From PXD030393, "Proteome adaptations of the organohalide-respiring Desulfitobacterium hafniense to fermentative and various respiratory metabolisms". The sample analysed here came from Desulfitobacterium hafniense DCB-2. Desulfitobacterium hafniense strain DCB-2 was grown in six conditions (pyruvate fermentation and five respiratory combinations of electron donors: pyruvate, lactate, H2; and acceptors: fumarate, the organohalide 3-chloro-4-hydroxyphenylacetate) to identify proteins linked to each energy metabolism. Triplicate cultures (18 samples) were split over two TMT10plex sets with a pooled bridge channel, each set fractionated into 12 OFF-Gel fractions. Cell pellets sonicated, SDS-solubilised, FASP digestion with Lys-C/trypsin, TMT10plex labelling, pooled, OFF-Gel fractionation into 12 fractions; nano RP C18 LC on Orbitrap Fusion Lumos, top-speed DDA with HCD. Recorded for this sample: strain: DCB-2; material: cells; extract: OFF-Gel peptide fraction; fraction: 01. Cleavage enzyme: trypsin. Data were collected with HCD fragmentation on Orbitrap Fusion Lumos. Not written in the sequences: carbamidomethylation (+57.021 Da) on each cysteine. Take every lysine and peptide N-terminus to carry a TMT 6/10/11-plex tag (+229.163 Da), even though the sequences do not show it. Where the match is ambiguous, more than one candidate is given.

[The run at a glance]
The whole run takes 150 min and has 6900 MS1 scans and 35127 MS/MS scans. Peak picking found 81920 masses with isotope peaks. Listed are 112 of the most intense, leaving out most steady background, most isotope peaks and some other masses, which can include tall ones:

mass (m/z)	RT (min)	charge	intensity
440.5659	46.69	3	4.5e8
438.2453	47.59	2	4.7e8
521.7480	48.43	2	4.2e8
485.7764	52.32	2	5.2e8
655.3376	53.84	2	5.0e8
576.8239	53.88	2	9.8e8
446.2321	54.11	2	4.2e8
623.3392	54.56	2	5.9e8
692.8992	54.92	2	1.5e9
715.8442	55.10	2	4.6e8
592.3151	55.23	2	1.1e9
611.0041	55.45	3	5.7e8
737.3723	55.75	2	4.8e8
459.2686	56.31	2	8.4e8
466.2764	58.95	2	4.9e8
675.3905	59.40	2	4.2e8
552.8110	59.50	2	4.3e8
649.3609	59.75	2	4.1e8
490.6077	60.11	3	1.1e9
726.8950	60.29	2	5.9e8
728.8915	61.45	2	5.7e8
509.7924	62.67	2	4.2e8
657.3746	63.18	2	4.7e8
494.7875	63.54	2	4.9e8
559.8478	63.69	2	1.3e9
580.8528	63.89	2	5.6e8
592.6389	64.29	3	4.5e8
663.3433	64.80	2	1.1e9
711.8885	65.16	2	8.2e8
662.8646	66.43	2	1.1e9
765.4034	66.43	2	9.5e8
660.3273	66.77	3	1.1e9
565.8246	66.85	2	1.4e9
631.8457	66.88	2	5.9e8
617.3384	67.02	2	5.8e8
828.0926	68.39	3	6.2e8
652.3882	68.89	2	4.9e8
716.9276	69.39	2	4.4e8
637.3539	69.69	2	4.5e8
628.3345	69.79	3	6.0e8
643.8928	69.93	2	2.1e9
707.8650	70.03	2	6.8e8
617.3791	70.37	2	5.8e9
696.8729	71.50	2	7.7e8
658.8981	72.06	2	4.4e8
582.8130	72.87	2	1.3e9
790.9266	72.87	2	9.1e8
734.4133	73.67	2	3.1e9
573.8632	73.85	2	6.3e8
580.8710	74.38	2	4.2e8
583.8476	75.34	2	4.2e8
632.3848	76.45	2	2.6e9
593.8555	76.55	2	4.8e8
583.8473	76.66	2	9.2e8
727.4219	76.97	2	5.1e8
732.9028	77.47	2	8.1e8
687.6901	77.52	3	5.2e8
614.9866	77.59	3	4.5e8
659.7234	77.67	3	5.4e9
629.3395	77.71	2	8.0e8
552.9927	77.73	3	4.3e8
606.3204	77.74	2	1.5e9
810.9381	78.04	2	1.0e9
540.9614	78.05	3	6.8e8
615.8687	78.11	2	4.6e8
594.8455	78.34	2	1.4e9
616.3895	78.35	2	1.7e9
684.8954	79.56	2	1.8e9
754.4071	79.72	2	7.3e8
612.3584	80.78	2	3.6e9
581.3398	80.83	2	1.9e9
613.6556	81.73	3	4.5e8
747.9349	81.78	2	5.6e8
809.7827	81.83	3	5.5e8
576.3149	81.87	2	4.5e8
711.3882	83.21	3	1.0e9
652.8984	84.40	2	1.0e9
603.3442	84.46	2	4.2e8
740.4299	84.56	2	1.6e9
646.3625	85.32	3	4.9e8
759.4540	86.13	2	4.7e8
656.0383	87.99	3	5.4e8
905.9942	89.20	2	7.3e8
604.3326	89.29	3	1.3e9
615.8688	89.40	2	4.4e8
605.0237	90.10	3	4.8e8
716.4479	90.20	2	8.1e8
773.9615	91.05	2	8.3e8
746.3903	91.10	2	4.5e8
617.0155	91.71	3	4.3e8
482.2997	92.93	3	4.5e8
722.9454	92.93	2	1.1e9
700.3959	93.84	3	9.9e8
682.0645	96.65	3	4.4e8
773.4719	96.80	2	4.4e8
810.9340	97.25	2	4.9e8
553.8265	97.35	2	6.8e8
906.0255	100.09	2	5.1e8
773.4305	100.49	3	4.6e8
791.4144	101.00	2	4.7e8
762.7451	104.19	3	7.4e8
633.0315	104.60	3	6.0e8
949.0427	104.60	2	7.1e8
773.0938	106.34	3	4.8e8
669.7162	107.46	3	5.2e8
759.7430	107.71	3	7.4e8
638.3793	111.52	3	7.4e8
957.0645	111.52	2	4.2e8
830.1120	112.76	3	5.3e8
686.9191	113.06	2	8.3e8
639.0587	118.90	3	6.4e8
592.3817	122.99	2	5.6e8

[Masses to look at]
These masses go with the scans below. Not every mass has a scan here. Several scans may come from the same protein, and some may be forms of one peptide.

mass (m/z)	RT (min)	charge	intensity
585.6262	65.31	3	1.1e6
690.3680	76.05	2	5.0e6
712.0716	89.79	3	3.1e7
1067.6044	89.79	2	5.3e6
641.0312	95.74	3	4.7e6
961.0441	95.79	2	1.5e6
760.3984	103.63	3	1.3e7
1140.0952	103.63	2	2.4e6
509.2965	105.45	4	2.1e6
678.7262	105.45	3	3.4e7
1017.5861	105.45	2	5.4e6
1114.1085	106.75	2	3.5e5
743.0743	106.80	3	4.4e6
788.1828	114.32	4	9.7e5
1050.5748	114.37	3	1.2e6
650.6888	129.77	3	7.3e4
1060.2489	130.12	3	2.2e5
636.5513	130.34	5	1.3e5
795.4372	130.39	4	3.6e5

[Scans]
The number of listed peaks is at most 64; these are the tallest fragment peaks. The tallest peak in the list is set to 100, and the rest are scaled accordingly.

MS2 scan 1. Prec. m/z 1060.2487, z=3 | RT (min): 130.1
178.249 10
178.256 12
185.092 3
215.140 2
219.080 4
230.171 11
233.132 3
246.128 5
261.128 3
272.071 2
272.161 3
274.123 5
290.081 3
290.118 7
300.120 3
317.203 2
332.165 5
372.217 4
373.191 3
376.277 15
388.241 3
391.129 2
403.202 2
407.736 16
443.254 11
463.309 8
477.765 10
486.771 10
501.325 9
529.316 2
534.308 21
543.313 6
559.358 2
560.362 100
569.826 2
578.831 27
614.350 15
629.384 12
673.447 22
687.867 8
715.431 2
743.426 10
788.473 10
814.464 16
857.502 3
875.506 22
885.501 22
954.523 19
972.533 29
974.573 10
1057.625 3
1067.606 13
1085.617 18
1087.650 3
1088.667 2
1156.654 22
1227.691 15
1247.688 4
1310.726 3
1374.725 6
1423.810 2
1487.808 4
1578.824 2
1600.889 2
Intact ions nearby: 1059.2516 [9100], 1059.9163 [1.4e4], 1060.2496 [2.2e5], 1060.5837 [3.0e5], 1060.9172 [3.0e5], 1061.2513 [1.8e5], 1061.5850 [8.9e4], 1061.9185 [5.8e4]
Proposed peptide: SALQNAASIAAM[Oxidation]LLTTECLVSDIPSK - high
Fragment annotation:
178.249 10 ?
178.256 12 ?
185.092 3 int(PS)
215.140 2 int(LT)
219.080 4 int(AM[Oxidation])
230.171 11 whole tag
233.132 3 int(M[Oxidation]L-28)
246.128 5 int(CL-28)
261.128 3 int(M[Oxidation]L)
272.071 2 int(EC-18)
272.161 3 int(ASI)
274.123 5 int(CL)
290.081 3 int(EC)
290.118 7 int(AAM[Oxidation])
300.120 3 ?
317.203 2 b1
332.165 5 int(AM[Oxidation]L)
372.217 4 ?
373.191 3 int(CLV)
376.277 15 y1
388.241 3 b2
391.129 2 int(TEC)
403.202 2 int(IAAM[Oxidation])
407.736 16 ?
443.254 11 ?
463.309 8 y2
477.765 10 ?
486.771 10 ?
501.325 9 b3
529.316 2 ?
534.308 21 ?
543.313 6 ?
559.358 2 ?
560.362 100 y3
569.826 2 ?
578.831 27 ?
614.350 15 ?
629.384 12 b4
673.447 22 y4
687.867 8 ?
715.431 2 a5
743.426 10 b5
788.473 10 y5
814.464 16 b6
857.502 3 y6-18
875.506 22 y6
885.501 22 b7
954.523 19 b8-18
972.533 29 b8
974.573 10 y7
1057.625 3 a9
1067.606 13 b9-18
1085.617 18 b9
1087.650 3 y8
1088.667 2 ?
1156.654 22 b10
1227.691 15 b11
1247.688 4 y9
1310.726 3 b12-64
1374.725 6 b12
1423.810 2 b13-64
1487.808 4 b13
1578.824 2 y12
1600.889 2 b14

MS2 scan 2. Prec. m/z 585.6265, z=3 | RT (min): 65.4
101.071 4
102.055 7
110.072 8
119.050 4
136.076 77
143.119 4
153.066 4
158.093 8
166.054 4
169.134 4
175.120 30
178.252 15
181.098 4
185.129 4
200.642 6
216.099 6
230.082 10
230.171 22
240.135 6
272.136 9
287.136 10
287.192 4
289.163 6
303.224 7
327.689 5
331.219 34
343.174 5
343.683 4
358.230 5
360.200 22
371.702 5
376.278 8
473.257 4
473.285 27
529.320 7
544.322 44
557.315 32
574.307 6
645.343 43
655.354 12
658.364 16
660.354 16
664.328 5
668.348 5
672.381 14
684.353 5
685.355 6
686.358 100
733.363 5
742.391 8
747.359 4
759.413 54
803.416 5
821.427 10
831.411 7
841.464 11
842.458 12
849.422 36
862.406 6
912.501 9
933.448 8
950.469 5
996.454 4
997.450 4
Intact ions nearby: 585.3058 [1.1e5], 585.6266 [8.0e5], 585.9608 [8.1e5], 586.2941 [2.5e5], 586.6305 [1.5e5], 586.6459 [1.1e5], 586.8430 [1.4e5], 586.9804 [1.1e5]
Proposed peptide: TPEEYM[Oxidation]SQALANR - high
Fragment annotation:
101.071 4 imm Q
102.055 7 imm E
110.072 8 ?
119.050 4 ?
136.076 77 imm Y
143.119 4 ?
153.066 4 ?
158.093 8 y1-17
166.054 4 ?
169.134 4 ?
175.120 30 y1
178.252 15 ?
181.098 4 ?
185.129 4 int(AL)
200.642 6 ?
216.099 6 int(SQ)
230.082 10 ?
230.171 22 whole tag
240.135 6 ?
272.136 9 y2-17
287.136 10 int(SQA)
287.192 4 ?
289.163 6 y2
303.224 7 a1
327.689 5 ?
331.219 34 b1
343.174 5 y3-17
343.683 4 ?
358.230 5 ?
360.200 22 y3
371.702 5 ?
376.278 8 ?
473.257 4 ?
473.285 27 y4
529.320 7 a3
544.322 44 y5
557.315 32 b3
574.307 6 ?
645.343 43 ?
655.354 12 y6-17
658.364 16 a4
660.354 16 ?
664.328 5 ?
668.348 5 b4-18
672.381 14 y6
684.353 5 ?
685.355 6 ?
686.358 100 b4
733.363 5 ?
742.391 8 y7-17
747.359 4 ?
759.413 54 y7
803.416 5 ?
821.427 10 a5
831.411 7 b5-18
841.464 11 ?
842.458 12 ?
849.422 36 b5
862.406 6 ?
912.501 9 ?
933.448 8 ?
950.469 5 ?
996.454 4 b6
997.450 4 b6 13C

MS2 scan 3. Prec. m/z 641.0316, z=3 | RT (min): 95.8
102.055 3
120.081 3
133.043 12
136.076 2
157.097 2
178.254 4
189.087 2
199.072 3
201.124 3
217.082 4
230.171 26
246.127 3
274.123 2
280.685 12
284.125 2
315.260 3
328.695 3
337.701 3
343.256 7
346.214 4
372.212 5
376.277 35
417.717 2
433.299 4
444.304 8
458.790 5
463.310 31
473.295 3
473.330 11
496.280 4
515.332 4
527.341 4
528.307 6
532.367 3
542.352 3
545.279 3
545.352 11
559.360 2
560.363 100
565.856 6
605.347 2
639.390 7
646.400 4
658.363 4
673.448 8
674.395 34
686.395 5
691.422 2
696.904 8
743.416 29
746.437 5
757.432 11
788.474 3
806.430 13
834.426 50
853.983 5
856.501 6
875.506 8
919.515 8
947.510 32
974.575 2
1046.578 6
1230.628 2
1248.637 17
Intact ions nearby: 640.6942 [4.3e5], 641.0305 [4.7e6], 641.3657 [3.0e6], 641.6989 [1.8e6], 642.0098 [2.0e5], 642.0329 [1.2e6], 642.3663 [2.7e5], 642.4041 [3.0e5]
Relative to scan 1, this peptide measures about 1257.65 Da lighter. Recurring here: that scan's y1, y2, y3, y4, y5, y6 and y7.
Proposed peptide: LTTECLVSDIPSK - high
Fragment annotation:
102.055 3 imm E
120.081 3 ?
133.043 12 imm C(cam)
136.076 2 ?
157.097 2 ?
178.254 4 ?
189.087 2 ?
199.072 3 ?
201.124 3 ?
217.082 4 ?
230.171 26 whole tag
246.127 3 int(CL-28)
274.123 2 int(CL)
280.685 12 y3^2
284.125 2 ?
315.260 3 a1
328.695 3 ?
337.701 3 ?
343.256 7 b1
346.214 4 ?
372.212 5 ?
376.277 35 y1
417.717 2 ?
433.299 4 ?
444.304 8 b2
458.790 5 ?
463.310 31 y2
473.295 3 ?
473.330 11 ?
496.280 4 ?
515.332 4 ?
527.341 4 b3-18
528.307 6 ?
532.367 3 ?
542.352 3 y3-18
545.279 3 ?
545.352 11 b3
559.360 2 ?
560.363 100 y3
565.856 6 ?
605.347 2 ?
639.390 7 ?
646.400 4 a4
658.363 4 ?
673.448 8 y4
674.395 34 b4
686.395 5 ?
691.422 2 ?
696.904 8 ?
743.416 29 ?
746.437 5 ?
757.432 11 ?
788.474 3 y5
806.430 13 a5
834.426 50 b5
853.983 5 ?
856.501 6 ?
875.506 8 y6
919.515 8 a6
947.510 32 b6
974.575 2 y7
1046.578 6 b7
1230.628 2 b9-18
1248.637 17 b9

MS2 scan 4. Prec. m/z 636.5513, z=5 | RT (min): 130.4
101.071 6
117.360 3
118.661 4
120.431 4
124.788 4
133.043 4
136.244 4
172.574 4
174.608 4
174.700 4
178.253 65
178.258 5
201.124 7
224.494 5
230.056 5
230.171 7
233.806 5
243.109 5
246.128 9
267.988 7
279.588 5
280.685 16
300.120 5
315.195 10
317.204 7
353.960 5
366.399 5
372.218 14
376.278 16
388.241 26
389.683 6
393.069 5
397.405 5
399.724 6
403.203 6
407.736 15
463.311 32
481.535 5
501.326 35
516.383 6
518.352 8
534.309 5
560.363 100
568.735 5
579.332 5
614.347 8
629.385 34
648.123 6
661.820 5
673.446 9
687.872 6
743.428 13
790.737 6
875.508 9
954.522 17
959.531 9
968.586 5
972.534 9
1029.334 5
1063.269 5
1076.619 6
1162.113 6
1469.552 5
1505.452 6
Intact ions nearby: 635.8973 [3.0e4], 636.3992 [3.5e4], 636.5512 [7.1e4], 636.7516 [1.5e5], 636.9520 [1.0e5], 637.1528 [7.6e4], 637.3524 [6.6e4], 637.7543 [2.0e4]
The same neutral mass as scan 1, at another charge and at about the same time. The peaks in common include scan 1's b4, b5, b8, y1, y2, y3, y4 and y6.
Proposed peptide: SALQNAASIAAM[Oxidation]LLTTECLVSDIPSK - fairly high
Fragment annotation:
101.071 6 imm Q
117.360 3 ?
118.661 4 ?
120.431 4 ?
124.788 4 ?
133.043 4 imm C(cam)
136.244 4 ?
172.574 4 ?
174.608 4 ?
174.700 4 ?
178.253 65 ?
178.258 5 ?
201.124 7 int(SI)
224.494 5 ?
230.056 5 ?
230.171 7 whole tag
233.806 5 ?
243.109 5 int(QN)
246.128 9 ?
267.988 7 ?
279.588 5 ?
280.685 16 y3^2
300.120 5 ?
315.195 10 ?
317.204 7 b1
353.960 5 ?
366.399 5 ?
372.218 14 ?
376.278 16 y1
388.241 26 b2
389.683 6 ?
393.069 5 ?
397.405 5 ?
399.724 6 ?
403.203 6 int(IAAM[Oxidation])
407.736 15 ?
463.311 32 y2
481.535 5 ?
501.326 35 b3
516.383 6 ?
518.352 8 ?
534.309 5 ?
560.363 100 y3
568.735 5 ?
579.332 5 ?
614.347 8 ?
629.385 34 b4
648.123 6 ?
661.820 5 ?
673.446 9 y4
687.872 6 ?
743.428 13 b5
790.737 6 ?
875.508 9 y6
954.522 17 b8-18
959.531 9 ?
968.586 5 ?
972.534 9 b8
1029.334 5 ?
1063.269 5 ?
1076.619 6 ?
1162.113 6 ?
1469.552 5 ?
1505.452 6 ?

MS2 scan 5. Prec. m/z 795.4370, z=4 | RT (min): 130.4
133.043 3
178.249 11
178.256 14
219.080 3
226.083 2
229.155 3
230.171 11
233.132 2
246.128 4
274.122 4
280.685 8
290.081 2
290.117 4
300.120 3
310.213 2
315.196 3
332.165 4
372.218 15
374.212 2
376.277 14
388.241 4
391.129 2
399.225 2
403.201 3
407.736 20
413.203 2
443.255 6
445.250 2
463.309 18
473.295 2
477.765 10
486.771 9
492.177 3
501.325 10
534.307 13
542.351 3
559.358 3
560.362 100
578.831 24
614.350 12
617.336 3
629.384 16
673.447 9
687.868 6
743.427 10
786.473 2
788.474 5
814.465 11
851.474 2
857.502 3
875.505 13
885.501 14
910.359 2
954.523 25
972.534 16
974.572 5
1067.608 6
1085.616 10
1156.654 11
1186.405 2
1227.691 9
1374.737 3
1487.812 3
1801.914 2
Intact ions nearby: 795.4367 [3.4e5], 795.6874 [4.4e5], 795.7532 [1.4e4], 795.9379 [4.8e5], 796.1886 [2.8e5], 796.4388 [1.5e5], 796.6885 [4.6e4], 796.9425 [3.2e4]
Same neutral mass as scan 4, at another charge and at about the same time. Recurring here: scan 4's b5, b8, y1, y2, y3, y3^2, y4 and y6.
Proposed peptide: SALQNAASIAAM[Oxidation]LLTTECLVSDIPSK - high
Fragment annotation:
133.043 3 imm C(cam)
178.249 11 ?
178.256 14 ?
219.080 3 int(AM[Oxidation])
226.083 2 ?
229.155 3 ?
230.171 11 whole tag
233.132 2 ?
246.128 4 int(CL-28)
274.122 4 int(CL)
280.685 8 y3^2
290.081 2 int(EC)
290.117 4 int(AAM[Oxidation])
300.120 3 ?
310.213 2 ?
315.196 3 ?
332.165 4 int(AM[Oxidation]L)
372.218 15 ?
374.212 2 int(M[Oxidation]LL)
376.277 14 y1
388.241 4 b2
391.129 2 int(TEC)
399.225 2 ?
403.201 3 int(IAAM[Oxidation])
407.736 20 ?
413.203 2 int(SDIP)
443.255 6 ?
445.250 2 int(AM[Oxidation]LL)
463.309 18 y2
473.295 2 ?
477.765 10 ?
486.771 9 ?
492.177 3 int(TTEC)
501.325 10 b3
534.307 13 ?
542.351 3 y3-18
559.358 3 ?
560.362 100 y3
578.831 24 ?
614.350 12 ?
617.336 3 ?
629.384 16 b4
673.447 9 y4
687.868 6 ?
743.427 10 b5
786.473 2 a6
788.474 5 y5
814.465 11 b6
851.474 2 ?
857.502 3 y6-18
875.505 13 y6
885.501 14 b7
910.359 2 ?
954.523 25 b8-18
972.534 16 b8
974.572 5 y7
1067.608 6 b9-18
1085.616 10 b9
1156.654 11 b10
1186.405 2 ?
1227.691 9 b11
1374.737 3 b12
1487.812 3 b13
1801.914 2 ?

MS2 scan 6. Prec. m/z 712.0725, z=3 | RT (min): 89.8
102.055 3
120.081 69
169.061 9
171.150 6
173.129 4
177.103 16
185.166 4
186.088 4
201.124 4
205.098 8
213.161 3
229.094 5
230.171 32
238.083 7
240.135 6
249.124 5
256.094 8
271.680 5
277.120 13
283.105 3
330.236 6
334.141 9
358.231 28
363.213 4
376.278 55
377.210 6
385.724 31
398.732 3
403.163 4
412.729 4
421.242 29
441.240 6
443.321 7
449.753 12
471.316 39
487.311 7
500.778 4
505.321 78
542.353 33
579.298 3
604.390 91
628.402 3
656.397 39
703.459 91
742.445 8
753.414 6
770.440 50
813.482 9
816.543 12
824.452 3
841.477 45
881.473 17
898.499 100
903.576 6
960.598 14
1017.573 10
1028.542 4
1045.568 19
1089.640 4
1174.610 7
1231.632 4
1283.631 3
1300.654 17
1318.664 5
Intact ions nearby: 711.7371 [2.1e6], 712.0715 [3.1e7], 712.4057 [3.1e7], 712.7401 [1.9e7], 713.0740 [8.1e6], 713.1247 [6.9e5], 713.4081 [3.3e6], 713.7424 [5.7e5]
Proposed peptide: QIANNAGFEGSIVVEK - high
Fragment annotation:
102.055 3 imm E
120.081 69 imm F
169.061 9 ?
171.150 6 ?
173.129 4 int(SI-28)
177.103 16 int(GF-28)
185.166 4 int(IV-28)
186.088 4 int(AN)
201.124 4 int(SI)
205.098 8 int(GF)
213.161 3 int(IV)
229.094 5 int(NN)
230.171 32 whole tag
238.083 7 ?
240.135 6 ?
249.124 5 int(FE-28)
256.094 8 ?
271.680 5 ?
277.120 13 int(FE)
283.105 3 ?
330.236 6 a1
334.141 9 int(GFE)
358.231 28 b1
363.213 4 ?
376.278 55 y1
377.210 6 ?
385.724 31 ?
398.732 3 ?
403.163 4 ?
412.729 4 ?
421.242 29 ?
441.240 6 ?
443.321 7 a2
449.753 12 ?
471.316 39 b2
487.311 7 y2-18
500.778 4 ?
505.321 78 y2
542.353 33 b3
579.298 3 ?
604.390 91 y3
628.402 3 a4
656.397 39 b4
703.459 91 y4
742.445 8 a5
753.414 6 b5-17
770.440 50 b5
813.482 9 a6
816.543 12 y5
824.452 3 b6-17
841.477 45 b6
881.473 17 b7-17
898.499 100 b7
903.576 6 y6
960.598 14 y7
1017.573 10 a8
1028.542 4 b8-17
1045.568 19 b8
1089.640 4 y8
1174.610 7 b9
1231.632 4 b10
1283.631 3 ?
1300.654 17 b11-18
1318.664 5 b11

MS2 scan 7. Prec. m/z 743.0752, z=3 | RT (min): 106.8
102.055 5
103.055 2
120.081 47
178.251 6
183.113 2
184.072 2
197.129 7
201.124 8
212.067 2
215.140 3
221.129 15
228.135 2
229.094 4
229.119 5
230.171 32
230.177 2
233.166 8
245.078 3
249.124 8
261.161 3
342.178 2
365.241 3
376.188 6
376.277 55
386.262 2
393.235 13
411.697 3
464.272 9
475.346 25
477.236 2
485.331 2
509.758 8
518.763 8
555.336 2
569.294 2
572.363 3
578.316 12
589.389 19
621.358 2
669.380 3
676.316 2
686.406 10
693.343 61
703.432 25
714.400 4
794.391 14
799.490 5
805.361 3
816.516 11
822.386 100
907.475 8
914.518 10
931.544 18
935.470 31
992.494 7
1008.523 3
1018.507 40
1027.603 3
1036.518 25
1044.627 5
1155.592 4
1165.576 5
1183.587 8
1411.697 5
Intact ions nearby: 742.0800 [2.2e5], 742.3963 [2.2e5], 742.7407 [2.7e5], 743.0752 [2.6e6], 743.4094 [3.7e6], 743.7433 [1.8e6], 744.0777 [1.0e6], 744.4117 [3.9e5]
Proposed peptide: YANDEITFIDLNNVK - high
Fragment annotation:
102.055 5 imm E
103.055 2 ?
120.081 47 imm F
178.251 6 ?
183.113 2 ?
184.072 2 ?
197.129 7 int(IT-18)
201.124 8 int(ID-28)
212.067 2 ?
215.140 3 int(IT)
221.129 15 int(TF-28)
228.135 2 int(LN)
229.094 4 int(NN)
229.119 5 int(ID)
230.171 32 whole tag
230.177 2 ?
233.166 8 int(FI-28)
245.078 3 int(DE)
249.124 8 int(TF)
261.161 3 int(FI)
342.178 2 int(LNN)
365.241 3 a1
376.188 6 int(FID)
376.277 55 y1
386.262 2 ?
393.235 13 b1
411.697 3 ?
464.272 9 b2
475.346 25 y2
477.236 2 int(TFID)
485.331 2 ?
509.758 8 ?
518.763 8 ?
555.336 2 ?
569.294 2 ?
572.363 3 y3-17
578.316 12 b3
589.389 19 y3
621.358 2 ?
669.380 3 ?
676.316 2 b4-17
686.406 10 y4-17
693.343 61 b4
703.432 25 y4
714.400 4 ?
794.391 14 a5
799.490 5 y5-17
805.361 3 b5-17
816.516 11 y5
822.386 100 b5
907.475 8 a6
914.518 10 y6-17
931.544 18 y6
935.470 31 b6
992.494 7 ?
1008.523 3 a7
1018.507 40 b7-18
1027.603 3 y7-17
1036.518 25 b7
1044.627 5 y7
1155.592 4 a8
1165.576 5 b8-18
1183.587 8 b8
1411.697 5 b10

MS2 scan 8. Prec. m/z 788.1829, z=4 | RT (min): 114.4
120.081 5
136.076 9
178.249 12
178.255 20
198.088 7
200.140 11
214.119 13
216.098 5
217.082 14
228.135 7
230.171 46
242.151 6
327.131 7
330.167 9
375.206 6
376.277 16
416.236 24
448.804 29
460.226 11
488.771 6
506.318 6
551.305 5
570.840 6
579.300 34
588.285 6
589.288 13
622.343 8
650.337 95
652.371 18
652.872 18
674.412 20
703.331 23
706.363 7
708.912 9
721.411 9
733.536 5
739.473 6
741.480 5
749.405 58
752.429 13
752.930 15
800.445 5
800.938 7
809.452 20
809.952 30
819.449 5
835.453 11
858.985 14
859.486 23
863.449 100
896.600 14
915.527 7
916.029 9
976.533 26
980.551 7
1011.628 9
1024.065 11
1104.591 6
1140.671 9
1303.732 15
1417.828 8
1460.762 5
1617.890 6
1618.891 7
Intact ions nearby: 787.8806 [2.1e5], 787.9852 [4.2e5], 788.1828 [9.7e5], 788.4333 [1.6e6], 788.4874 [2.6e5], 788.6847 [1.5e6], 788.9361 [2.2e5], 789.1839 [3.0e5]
Proposed peptide: ADYAVNIQSELVNSLYEDYKK - high
Fragment annotation:
120.081 5 ?
136.076 9 imm Y
178.249 12 ?
178.255 20 ?
198.088 7 int(QS-18)
200.140 11 int(NI-28)
214.119 13 int(VN)
216.098 5 int(QS)
217.082 14 int(SE)
228.135 7 int(NI)
230.171 46 whole tag
242.151 6 int(IQ)
327.131 7 ?
330.167 9 int(SEL)
375.206 6 ?
376.277 16 y1
416.236 24 b2
448.804 29 y3^2
460.226 11 ?
488.771 6 ?
506.318 6 y4^2
551.305 5 a3
570.840 6 y5^2
579.300 34 b3
588.285 6 ?
589.288 13 ?
622.343 8 a4
650.337 95 b4
652.371 18 y6^2
652.872 18 y6^2 13C
674.412 20 ?
703.331 23 ?
706.363 7 ?
708.912 9 y7^2
721.411 9 a5
733.536 5 y2
739.473 6 ?
741.480 5 ?
749.405 58 b5
752.429 13 y8^2
752.930 15 y8^2 13C
800.445 5 y9-18^2
800.938 7 y9-17^2
809.452 20 y9^2
809.952 30 y9^2 13C
819.449 5 ?
835.453 11 a6
858.985 14 y10^2
859.486 23 y10^2 13C
863.449 100 b6
896.600 14 y3
915.527 7 y11^2
916.029 9 y11^2 13C
976.533 26 b7
980.551 7 ?
1011.628 9 y4
1024.065 11 ?
1104.591 6 b8
1140.671 9 y5
1303.732 15 y6
1417.828 8 ?
1460.762 5 ?
1617.890 6 y9
1618.891 7 y9 13C

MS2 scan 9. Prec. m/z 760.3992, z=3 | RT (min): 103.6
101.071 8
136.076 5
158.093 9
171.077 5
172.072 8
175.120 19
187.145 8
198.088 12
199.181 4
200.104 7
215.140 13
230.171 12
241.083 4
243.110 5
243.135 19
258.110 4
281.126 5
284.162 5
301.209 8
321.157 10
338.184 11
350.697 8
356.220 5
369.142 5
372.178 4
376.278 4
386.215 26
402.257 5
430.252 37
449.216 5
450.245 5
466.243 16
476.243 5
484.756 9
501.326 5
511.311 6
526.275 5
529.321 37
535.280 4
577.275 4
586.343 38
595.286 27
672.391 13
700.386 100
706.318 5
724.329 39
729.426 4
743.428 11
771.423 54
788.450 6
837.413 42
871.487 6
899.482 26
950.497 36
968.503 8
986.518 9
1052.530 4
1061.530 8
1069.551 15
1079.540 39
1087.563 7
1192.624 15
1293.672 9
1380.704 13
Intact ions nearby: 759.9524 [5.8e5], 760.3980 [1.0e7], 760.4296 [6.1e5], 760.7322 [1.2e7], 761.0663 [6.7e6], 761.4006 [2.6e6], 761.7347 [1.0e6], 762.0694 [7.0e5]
Proposed peptide: AEVGNAQSTLELLEEQYR - high
Fragment annotation:
101.071 8 imm Q
136.076 5 imm Y
158.093 9 y1-17
171.077 5 ?
172.072 8 int(GN)
175.120 19 y1
187.145 8 int(TL-28)
198.088 12 ?
199.181 4 ?
200.104 7 int(AQ)
215.140 13 int(TL)
230.171 12 whole tag
241.083 4 ?
243.110 5 int(GNA)
243.135 19 int(LE)
258.110 4 int(EQ)
281.126 5 ?
284.162 5 ?
301.209 8 b1
321.157 10 y2-17
338.184 11 y2
350.697 8 ?
356.220 5 int(LEL)
369.142 5 ?
372.178 4 int(LEE)
376.278 4 ?
386.215 26 ?
402.257 5 a2
430.252 37 b2
449.216 5 y3-17
450.245 5 ?
466.243 16 y3
476.243 5 ?
484.756 9 ?
501.326 5 a3
511.311 6 b3-18
526.275 5 ?
529.321 37 b3
535.280 4 ?
577.275 4 y4-18
586.343 38 b4
595.286 27 y4
672.391 13 a5
700.386 100 b5
706.318 5 y5-18
724.329 39 y5
729.426 4 ?
743.428 11 a6
771.423 54 b6
788.450 6 ?
837.413 42 y6
871.487 6 a7
899.482 26 b7
950.497 36 y7
968.503 8 b8-18
986.518 9 b8
1052.530 4 ?
1061.530 8 y8-18
1069.551 15 b9-18
1079.540 39 y8
1087.563 7 b9
1192.624 15 y9
1293.672 9 y10
1380.704 13 y11

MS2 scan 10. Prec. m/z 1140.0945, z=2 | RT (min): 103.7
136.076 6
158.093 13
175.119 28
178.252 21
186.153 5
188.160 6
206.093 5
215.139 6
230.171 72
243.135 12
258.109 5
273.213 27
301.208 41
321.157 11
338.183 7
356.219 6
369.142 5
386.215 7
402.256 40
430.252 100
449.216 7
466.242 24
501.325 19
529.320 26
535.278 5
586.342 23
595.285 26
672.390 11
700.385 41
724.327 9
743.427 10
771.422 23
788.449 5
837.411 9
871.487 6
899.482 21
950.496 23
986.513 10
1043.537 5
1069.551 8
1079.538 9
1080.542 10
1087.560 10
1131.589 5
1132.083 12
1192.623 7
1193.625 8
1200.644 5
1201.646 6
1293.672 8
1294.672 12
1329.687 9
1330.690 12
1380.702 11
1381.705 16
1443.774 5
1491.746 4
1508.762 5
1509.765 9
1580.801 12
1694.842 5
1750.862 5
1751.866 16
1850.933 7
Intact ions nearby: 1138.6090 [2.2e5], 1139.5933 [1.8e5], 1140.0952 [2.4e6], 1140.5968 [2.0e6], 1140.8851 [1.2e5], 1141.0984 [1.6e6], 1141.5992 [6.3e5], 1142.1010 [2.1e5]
Same neutral mass as scan 9, in a different charge state and at about the same time. Shared peaks include scan 9's y4, y5, y6, y7, y8, y9, y10 and y11.
Proposed peptide: AEVGNAQSTLELLEEQYR - high
Fragment annotation:
136.076 6 imm Y
158.093 13 y1-17
175.119 28 y1
178.252 21 ?
186.153 5 ?
188.160 6 ?
206.093 5 ?
215.139 6 int(TL)
230.171 72 whole tag
243.135 12 int(LE)
258.109 5 int(EQ)
273.213 27 a1
301.208 41 b1
321.157 11 y2-17
338.183 7 y2
356.219 6 int(LEL)
369.142 5 ?
386.215 7 ?
402.256 40 a2
430.252 100 b2
449.216 7 y3-17
466.242 24 y3
501.325 19 a3
529.320 26 b3
535.278 5 ?
586.342 23 b4
595.285 26 y4
672.390 11 a5
700.385 41 b5
724.327 9 y5
743.427 10 a6
771.422 23 b6
788.449 5 ?
837.411 9 y6
871.487 6 a7
899.482 21 b7
950.496 23 y7
986.513 10 b8
1043.537 5 ?
1069.551 8 b9-18
1079.538 9 y8
1080.542 10 y8 13C
1087.560 10 b9
1131.589 5 precursor-17^2
1132.083 12 precursor-17^2 13C
1192.623 7 y9
1193.625 8 y9 13C
1200.644 5 b10
1201.646 6 b10 13C
1293.672 8 y10
1294.672 12 y10 13C
1329.687 9 b11
1330.690 12 b11 13C
1380.702 11 y11
1381.705 16 y11 13C
1443.774 5 ?
1491.746 4 y12-17
1508.762 5 y12
1509.765 9 y12 13C
1580.801 12 ?
1694.842 5 ?
1750.862 5 y15
1751.866 16 ?
1850.933 7 ?

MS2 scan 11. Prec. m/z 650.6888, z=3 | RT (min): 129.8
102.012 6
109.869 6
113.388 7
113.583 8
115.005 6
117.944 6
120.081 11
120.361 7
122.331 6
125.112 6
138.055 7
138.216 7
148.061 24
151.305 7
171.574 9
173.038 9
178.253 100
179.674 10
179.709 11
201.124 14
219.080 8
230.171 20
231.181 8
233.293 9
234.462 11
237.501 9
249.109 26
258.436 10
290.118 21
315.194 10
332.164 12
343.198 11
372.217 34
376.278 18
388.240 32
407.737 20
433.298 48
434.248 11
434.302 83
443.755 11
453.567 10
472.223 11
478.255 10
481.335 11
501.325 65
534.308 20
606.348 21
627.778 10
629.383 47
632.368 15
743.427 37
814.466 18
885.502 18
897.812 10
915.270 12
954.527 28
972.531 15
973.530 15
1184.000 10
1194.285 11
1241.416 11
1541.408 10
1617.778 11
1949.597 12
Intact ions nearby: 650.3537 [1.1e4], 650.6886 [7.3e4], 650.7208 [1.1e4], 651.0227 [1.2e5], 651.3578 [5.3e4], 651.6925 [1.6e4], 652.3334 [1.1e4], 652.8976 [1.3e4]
Relative to scan 5, this peptide measures about 1228.67 Da lighter. Recurring here: scan 5's b2, b3, b4, b5, b6, b7 and b8.
Proposed peptide: SALQNAASIAAM[Oxidation]LLTTE - high
Fragment annotation:
102.012 6 ?
109.869 6 ?
113.388 7 ?
113.583 8 ?
115.005 6 ?
117.944 6 ?
120.081 11 ?
120.361 7 ?
122.331 6 ?
125.112 6 ?
138.055 7 ?
138.216 7 ?
148.061 24 y1
151.305 7 ?
171.574 9 ?
173.038 9 ?
178.253 100 ?
179.674 10 ?
179.709 11 ?
201.124 14 ?
219.080 8 ?
230.171 20 whole tag
231.181 8 ?
233.293 9 ?
234.462 11 ?
237.501 9 ?
249.109 26 y2
258.436 10 ?
290.118 21 int(AAM[Oxidation])
315.194 10 ?
332.164 12 int(AM[Oxidation]L)
343.198 11 int(AASI)
372.217 34 ?
376.278 18 ?
388.240 32 b2
407.737 20 ?
433.298 48 ?
434.248 11 ?
434.302 83 ?
443.755 11 ?
453.567 10 ?
472.223 11 ?
478.255 10 ?
481.335 11 ?
501.325 65 b3
534.308 20 ?
606.348 21 ?
627.778 10 ?
629.383 47 b4
632.368 15 ?
743.427 37 b5
814.466 18 b6
885.502 18 b7
897.812 10 ?
915.270 12 ?
954.527 28 b8-18
972.531 15 b8
973.530 15 b8 13C
1184.000 10 ?
1194.285 11 ?
1241.416 11 ?
1541.408 10 ?
1617.778 11 ?
1949.597 12 ?

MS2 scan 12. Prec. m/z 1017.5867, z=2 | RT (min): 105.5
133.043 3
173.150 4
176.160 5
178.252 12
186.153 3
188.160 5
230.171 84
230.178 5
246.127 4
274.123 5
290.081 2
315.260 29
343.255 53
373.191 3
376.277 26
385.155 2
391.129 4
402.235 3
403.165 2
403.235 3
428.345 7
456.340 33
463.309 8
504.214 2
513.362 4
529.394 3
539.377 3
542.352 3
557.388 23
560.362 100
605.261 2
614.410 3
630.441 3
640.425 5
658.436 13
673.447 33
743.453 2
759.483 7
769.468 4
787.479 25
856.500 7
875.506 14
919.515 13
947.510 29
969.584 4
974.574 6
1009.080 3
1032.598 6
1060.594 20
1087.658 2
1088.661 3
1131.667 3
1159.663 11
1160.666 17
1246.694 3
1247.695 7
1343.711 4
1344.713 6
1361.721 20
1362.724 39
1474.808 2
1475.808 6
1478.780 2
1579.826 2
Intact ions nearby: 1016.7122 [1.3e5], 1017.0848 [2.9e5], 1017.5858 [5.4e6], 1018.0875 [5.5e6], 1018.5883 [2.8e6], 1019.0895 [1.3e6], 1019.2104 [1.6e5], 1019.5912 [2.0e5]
Relative to scan 3, this peptide measures about 113.09 Da heavier. The peaks in common include scan 3's b1, y1, y2, y3, y4, y6 and y7. Moved by the same mass: that scan's b2 to 557.388 (b3 here), b3 to 658.436 (b4 here), b4 to 787.479 (b5 here), b5 to 947.510 (b6 here), b6 to 1060.594 (b7 here).
Proposed peptide: LLTTECLVSDIPSK - high
Fragment annotation:
133.043 3 imm C(cam)
173.150 4 ?
176.160 5 ?
178.252 12 ?
186.153 3 ?
188.160 5 ?
230.171 84 whole tag
230.178 5 ?
246.127 4 int(CL-28)
274.123 5 int(CL)
290.081 2 int(EC)
315.260 29 a1
343.255 53 b1
373.191 3 int(CLV)
376.277 26 y1
385.155 2 int(ECL-18)
391.129 4 int(TEC)
402.235 3 ?
403.165 2 int(ECL)
403.235 3 ?
428.345 7 a2
456.340 33 b2
463.309 8 y2
504.214 2 int(TECL)
513.362 4 ?
529.394 3 a3
539.377 3 b3-18
542.352 3 y3-18
557.388 23 b3
560.362 100 y3
605.261 2 ?
614.410 3 ?
630.441 3 a4
640.425 5 b4-18
658.436 13 b4
673.447 33 y4
743.453 2 ?
759.483 7 a5
769.468 4 b5-18
787.479 25 b5
856.500 7 ?
875.506 14 y6
919.515 13 a6
947.510 29 b6
969.584 4 ?
974.574 6 y7
1009.080 3 precursor-17^2
1032.598 6 a7
1060.594 20 b7
1087.658 2 y8
1088.661 3 y8 13C
1131.667 3 a8
1159.663 11 b8
1160.666 17 ?
1246.694 3 b9
1247.695 7 y9
1343.711 4 b10-18
1344.713 6 b10-18 13C
1361.721 20 b10
1362.724 39 ?
1474.808 2 b11
1475.808 6 ?
1478.780 2 ?
1579.826 2 ?

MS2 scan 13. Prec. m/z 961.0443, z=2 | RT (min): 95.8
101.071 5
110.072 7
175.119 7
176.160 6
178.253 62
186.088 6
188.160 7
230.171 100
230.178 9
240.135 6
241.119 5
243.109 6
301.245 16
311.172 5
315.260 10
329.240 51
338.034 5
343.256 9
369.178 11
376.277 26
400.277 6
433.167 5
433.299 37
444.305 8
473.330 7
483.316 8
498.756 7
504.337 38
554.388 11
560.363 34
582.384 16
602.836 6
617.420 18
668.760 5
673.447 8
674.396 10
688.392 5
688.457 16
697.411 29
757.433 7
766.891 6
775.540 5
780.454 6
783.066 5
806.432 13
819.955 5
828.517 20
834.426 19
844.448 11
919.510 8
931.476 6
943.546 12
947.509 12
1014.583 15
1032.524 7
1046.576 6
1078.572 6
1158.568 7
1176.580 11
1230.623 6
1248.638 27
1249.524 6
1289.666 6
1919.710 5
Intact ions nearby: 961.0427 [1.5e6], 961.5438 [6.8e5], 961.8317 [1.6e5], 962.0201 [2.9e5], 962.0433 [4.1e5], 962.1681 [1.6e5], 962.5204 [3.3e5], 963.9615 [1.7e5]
The same neutral mass as scan 3, at another charge and at about the same time. The peaks in common include scan 3's b4, b5, b6, b7, b9, y1, y3 and y4.
Proposed peptide: LTTECLVSDIPSK - high
Fragment annotation:
101.071 5 ?
110.072 7 ?
175.119 7 ?
176.160 6 ?
178.253 62 ?
186.088 6 ?
188.160 7 ?
230.171 100 whole tag
230.178 9 ?
240.135 6 ?
241.119 5 ?
243.109 6 ?
301.245 16 ?
311.172 5 ?
315.260 10 a1
329.240 51 ?
338.034 5 ?
343.256 9 b1
369.178 11 ?
376.277 26 y1
400.277 6 ?
433.167 5 ?
433.299 37 ?
444.305 8 b2
473.330 7 ?
483.316 8 ?
498.756 7 ?
504.337 38 ?
554.388 11 ?
560.363 34 y3
582.384 16 ?
602.836 6 ?
617.420 18 ?
668.760 5 ?
673.447 8 y4
674.396 10 b4
688.392 5 ?
688.457 16 ?
697.411 29 ?
757.433 7 ?
766.891 6 ?
775.540 5 ?
780.454 6 ?
783.066 5 ?
806.432 13 a5
819.955 5 ?
828.517 20 ?
834.426 19 b5
844.448 11 ?
919.510 8 a6
931.476 6 ?
943.546 12 ?
947.509 12 b6
1014.583 15 ?
1032.524 7 ?
1046.576 6 b7
1078.572 6 ?
1158.568 7 ?
1176.580 11 ?
1230.623 6 b9-18
1248.638 27 b9
1249.524 6 ?
1289.666 6 ?
1919.710 5 ?

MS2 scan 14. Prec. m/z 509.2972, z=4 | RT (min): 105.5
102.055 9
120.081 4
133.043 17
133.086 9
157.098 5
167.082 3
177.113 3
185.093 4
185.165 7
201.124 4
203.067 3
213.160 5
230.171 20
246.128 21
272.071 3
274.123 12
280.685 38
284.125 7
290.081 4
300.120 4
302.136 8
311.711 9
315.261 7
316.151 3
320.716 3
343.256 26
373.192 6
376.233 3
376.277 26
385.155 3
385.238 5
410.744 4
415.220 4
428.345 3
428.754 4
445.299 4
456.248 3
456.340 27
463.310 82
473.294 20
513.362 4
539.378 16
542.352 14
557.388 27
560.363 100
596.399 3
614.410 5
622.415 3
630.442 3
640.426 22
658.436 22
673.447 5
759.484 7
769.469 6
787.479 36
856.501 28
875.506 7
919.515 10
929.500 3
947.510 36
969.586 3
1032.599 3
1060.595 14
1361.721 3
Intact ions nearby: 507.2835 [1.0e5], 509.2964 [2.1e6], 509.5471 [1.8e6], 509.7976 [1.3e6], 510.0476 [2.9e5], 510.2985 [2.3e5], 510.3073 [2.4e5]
The same neutral mass as scan 12, in a different charge state and at about the same time. Shared peaks include that scan's b6, b7, b10, y1, y2, y3, y4 and y6.
Proposed peptide: LLTTECLVSDIPSK - high
Fragment annotation:
102.055 9 imm E
120.081 4 ?
133.043 17 imm C(cam)
133.086 9 ?
157.098 5 int(PS-28)
167.082 3 int(PS-18)
177.113 3 ?
185.093 4 int(PS)
185.165 7 int(LV-28)
201.124 4 ?
203.067 3 int(SD)
213.160 5 int(LV)
230.171 20 whole tag
246.128 21 int(CL-28)
272.071 3 int(EC-18)
274.123 12 int(CL)
280.685 38 y3^2
284.125 7 int(VSD-18)
290.081 4 int(EC)
300.120 4 ?
302.136 8 int(VSD)
311.711 9 ?
315.261 7 a1
316.151 3 int(SDI)
320.716 3 ?
343.256 26 b1
373.192 6 int(CLV)
376.233 3 ?
376.277 26 y1
385.155 3 ?
385.238 5 ?
410.744 4 ?
415.220 4 int(LVSD)
428.345 3 a2
428.754 4 ?
445.299 4 y2-18
456.248 3 ?
456.340 27 b2
463.310 82 y2
473.294 20 ?
513.362 4 ?
539.378 16 b3-18
542.352 14 y3-18
557.388 27 b3
560.363 100 y3
596.399 3 ?
614.410 5 ?
622.415 3 ?
630.442 3 a4
640.426 22 b4-18
658.436 22 b4
673.447 5 y4
759.484 7 a5
769.469 6 b5-18
787.479 36 b5
856.501 28 ?
875.506 7 y6
919.515 10 a6
929.500 3 b6-18
947.510 36 b6
969.586 3 ?
1032.599 3 a7
1060.595 14 b7
1361.721 3 b10

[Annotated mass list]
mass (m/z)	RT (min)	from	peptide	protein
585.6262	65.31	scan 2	TPEEYM[Oxidation]SQALANR	Outer membrane efflux protein (B8FWI3)
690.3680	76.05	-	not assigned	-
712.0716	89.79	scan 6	QIANNAGFEGSIVVEK	groEL
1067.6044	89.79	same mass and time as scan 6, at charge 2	QIANNAGFEGSIVVEK	groEL
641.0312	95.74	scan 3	LTTECLVSDIPSK	groEL
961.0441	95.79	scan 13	LTTECLVSDIPSK	groEL
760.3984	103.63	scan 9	AEVGNAQSTLELLEEQYR	Outer membrane efflux protein (B8FWI3)
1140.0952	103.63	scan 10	AEVGNAQSTLELLEEQYR	Outer membrane efflux protein (B8FWI3)
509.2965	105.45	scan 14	LLTTECLVSDIPSK	groEL
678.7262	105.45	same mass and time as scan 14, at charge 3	LLTTECLVSDIPSK	groEL
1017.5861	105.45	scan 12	LLTTECLVSDIPSK	groEL
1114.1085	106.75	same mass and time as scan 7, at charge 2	YANDEITFIDLNNVK	Outer membrane efflux protein (B8FWI3)
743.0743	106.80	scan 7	YANDEITFIDLNNVK	Outer membrane efflux protein (B8FWI3)
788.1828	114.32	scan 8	ADYAVNIQSELVNSLYEDYKK	Outer membrane efflux protein (B8FWI3)
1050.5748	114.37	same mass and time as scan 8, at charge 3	ADYAVNIQSELVNSLYEDYKK	Outer membrane efflux protein (B8FWI3)
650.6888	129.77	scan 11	SALQNAASIAAM[Oxidation]LLTTE	groEL
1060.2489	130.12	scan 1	SALQNAASIAAM[Oxidation]LLTTECLVSDIPSK	groEL
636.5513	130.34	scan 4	SALQNAASIAAM[Oxidation]LLTTECLVSDIPSK	groEL
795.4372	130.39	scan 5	SALQNAASIAAM[Oxidation]LLTTECLVSDIPSK	groEL

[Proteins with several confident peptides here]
- Scans 1, 3, 4, 5, 6, 11, 12, 13 and 14: 5 peptides of Chaperonin GroEL (groEL, B8FNT7). These scans cover residues 450-465 and 499-524 of its 544 residues.
- Scans 2, 7, 8, 9 and 10: 4 peptides of Outer membrane efflux protein (Dhaf_4480, B8FWI3). These scans cover residues 127-147, 218-248 and 322-336 of its 372 residues.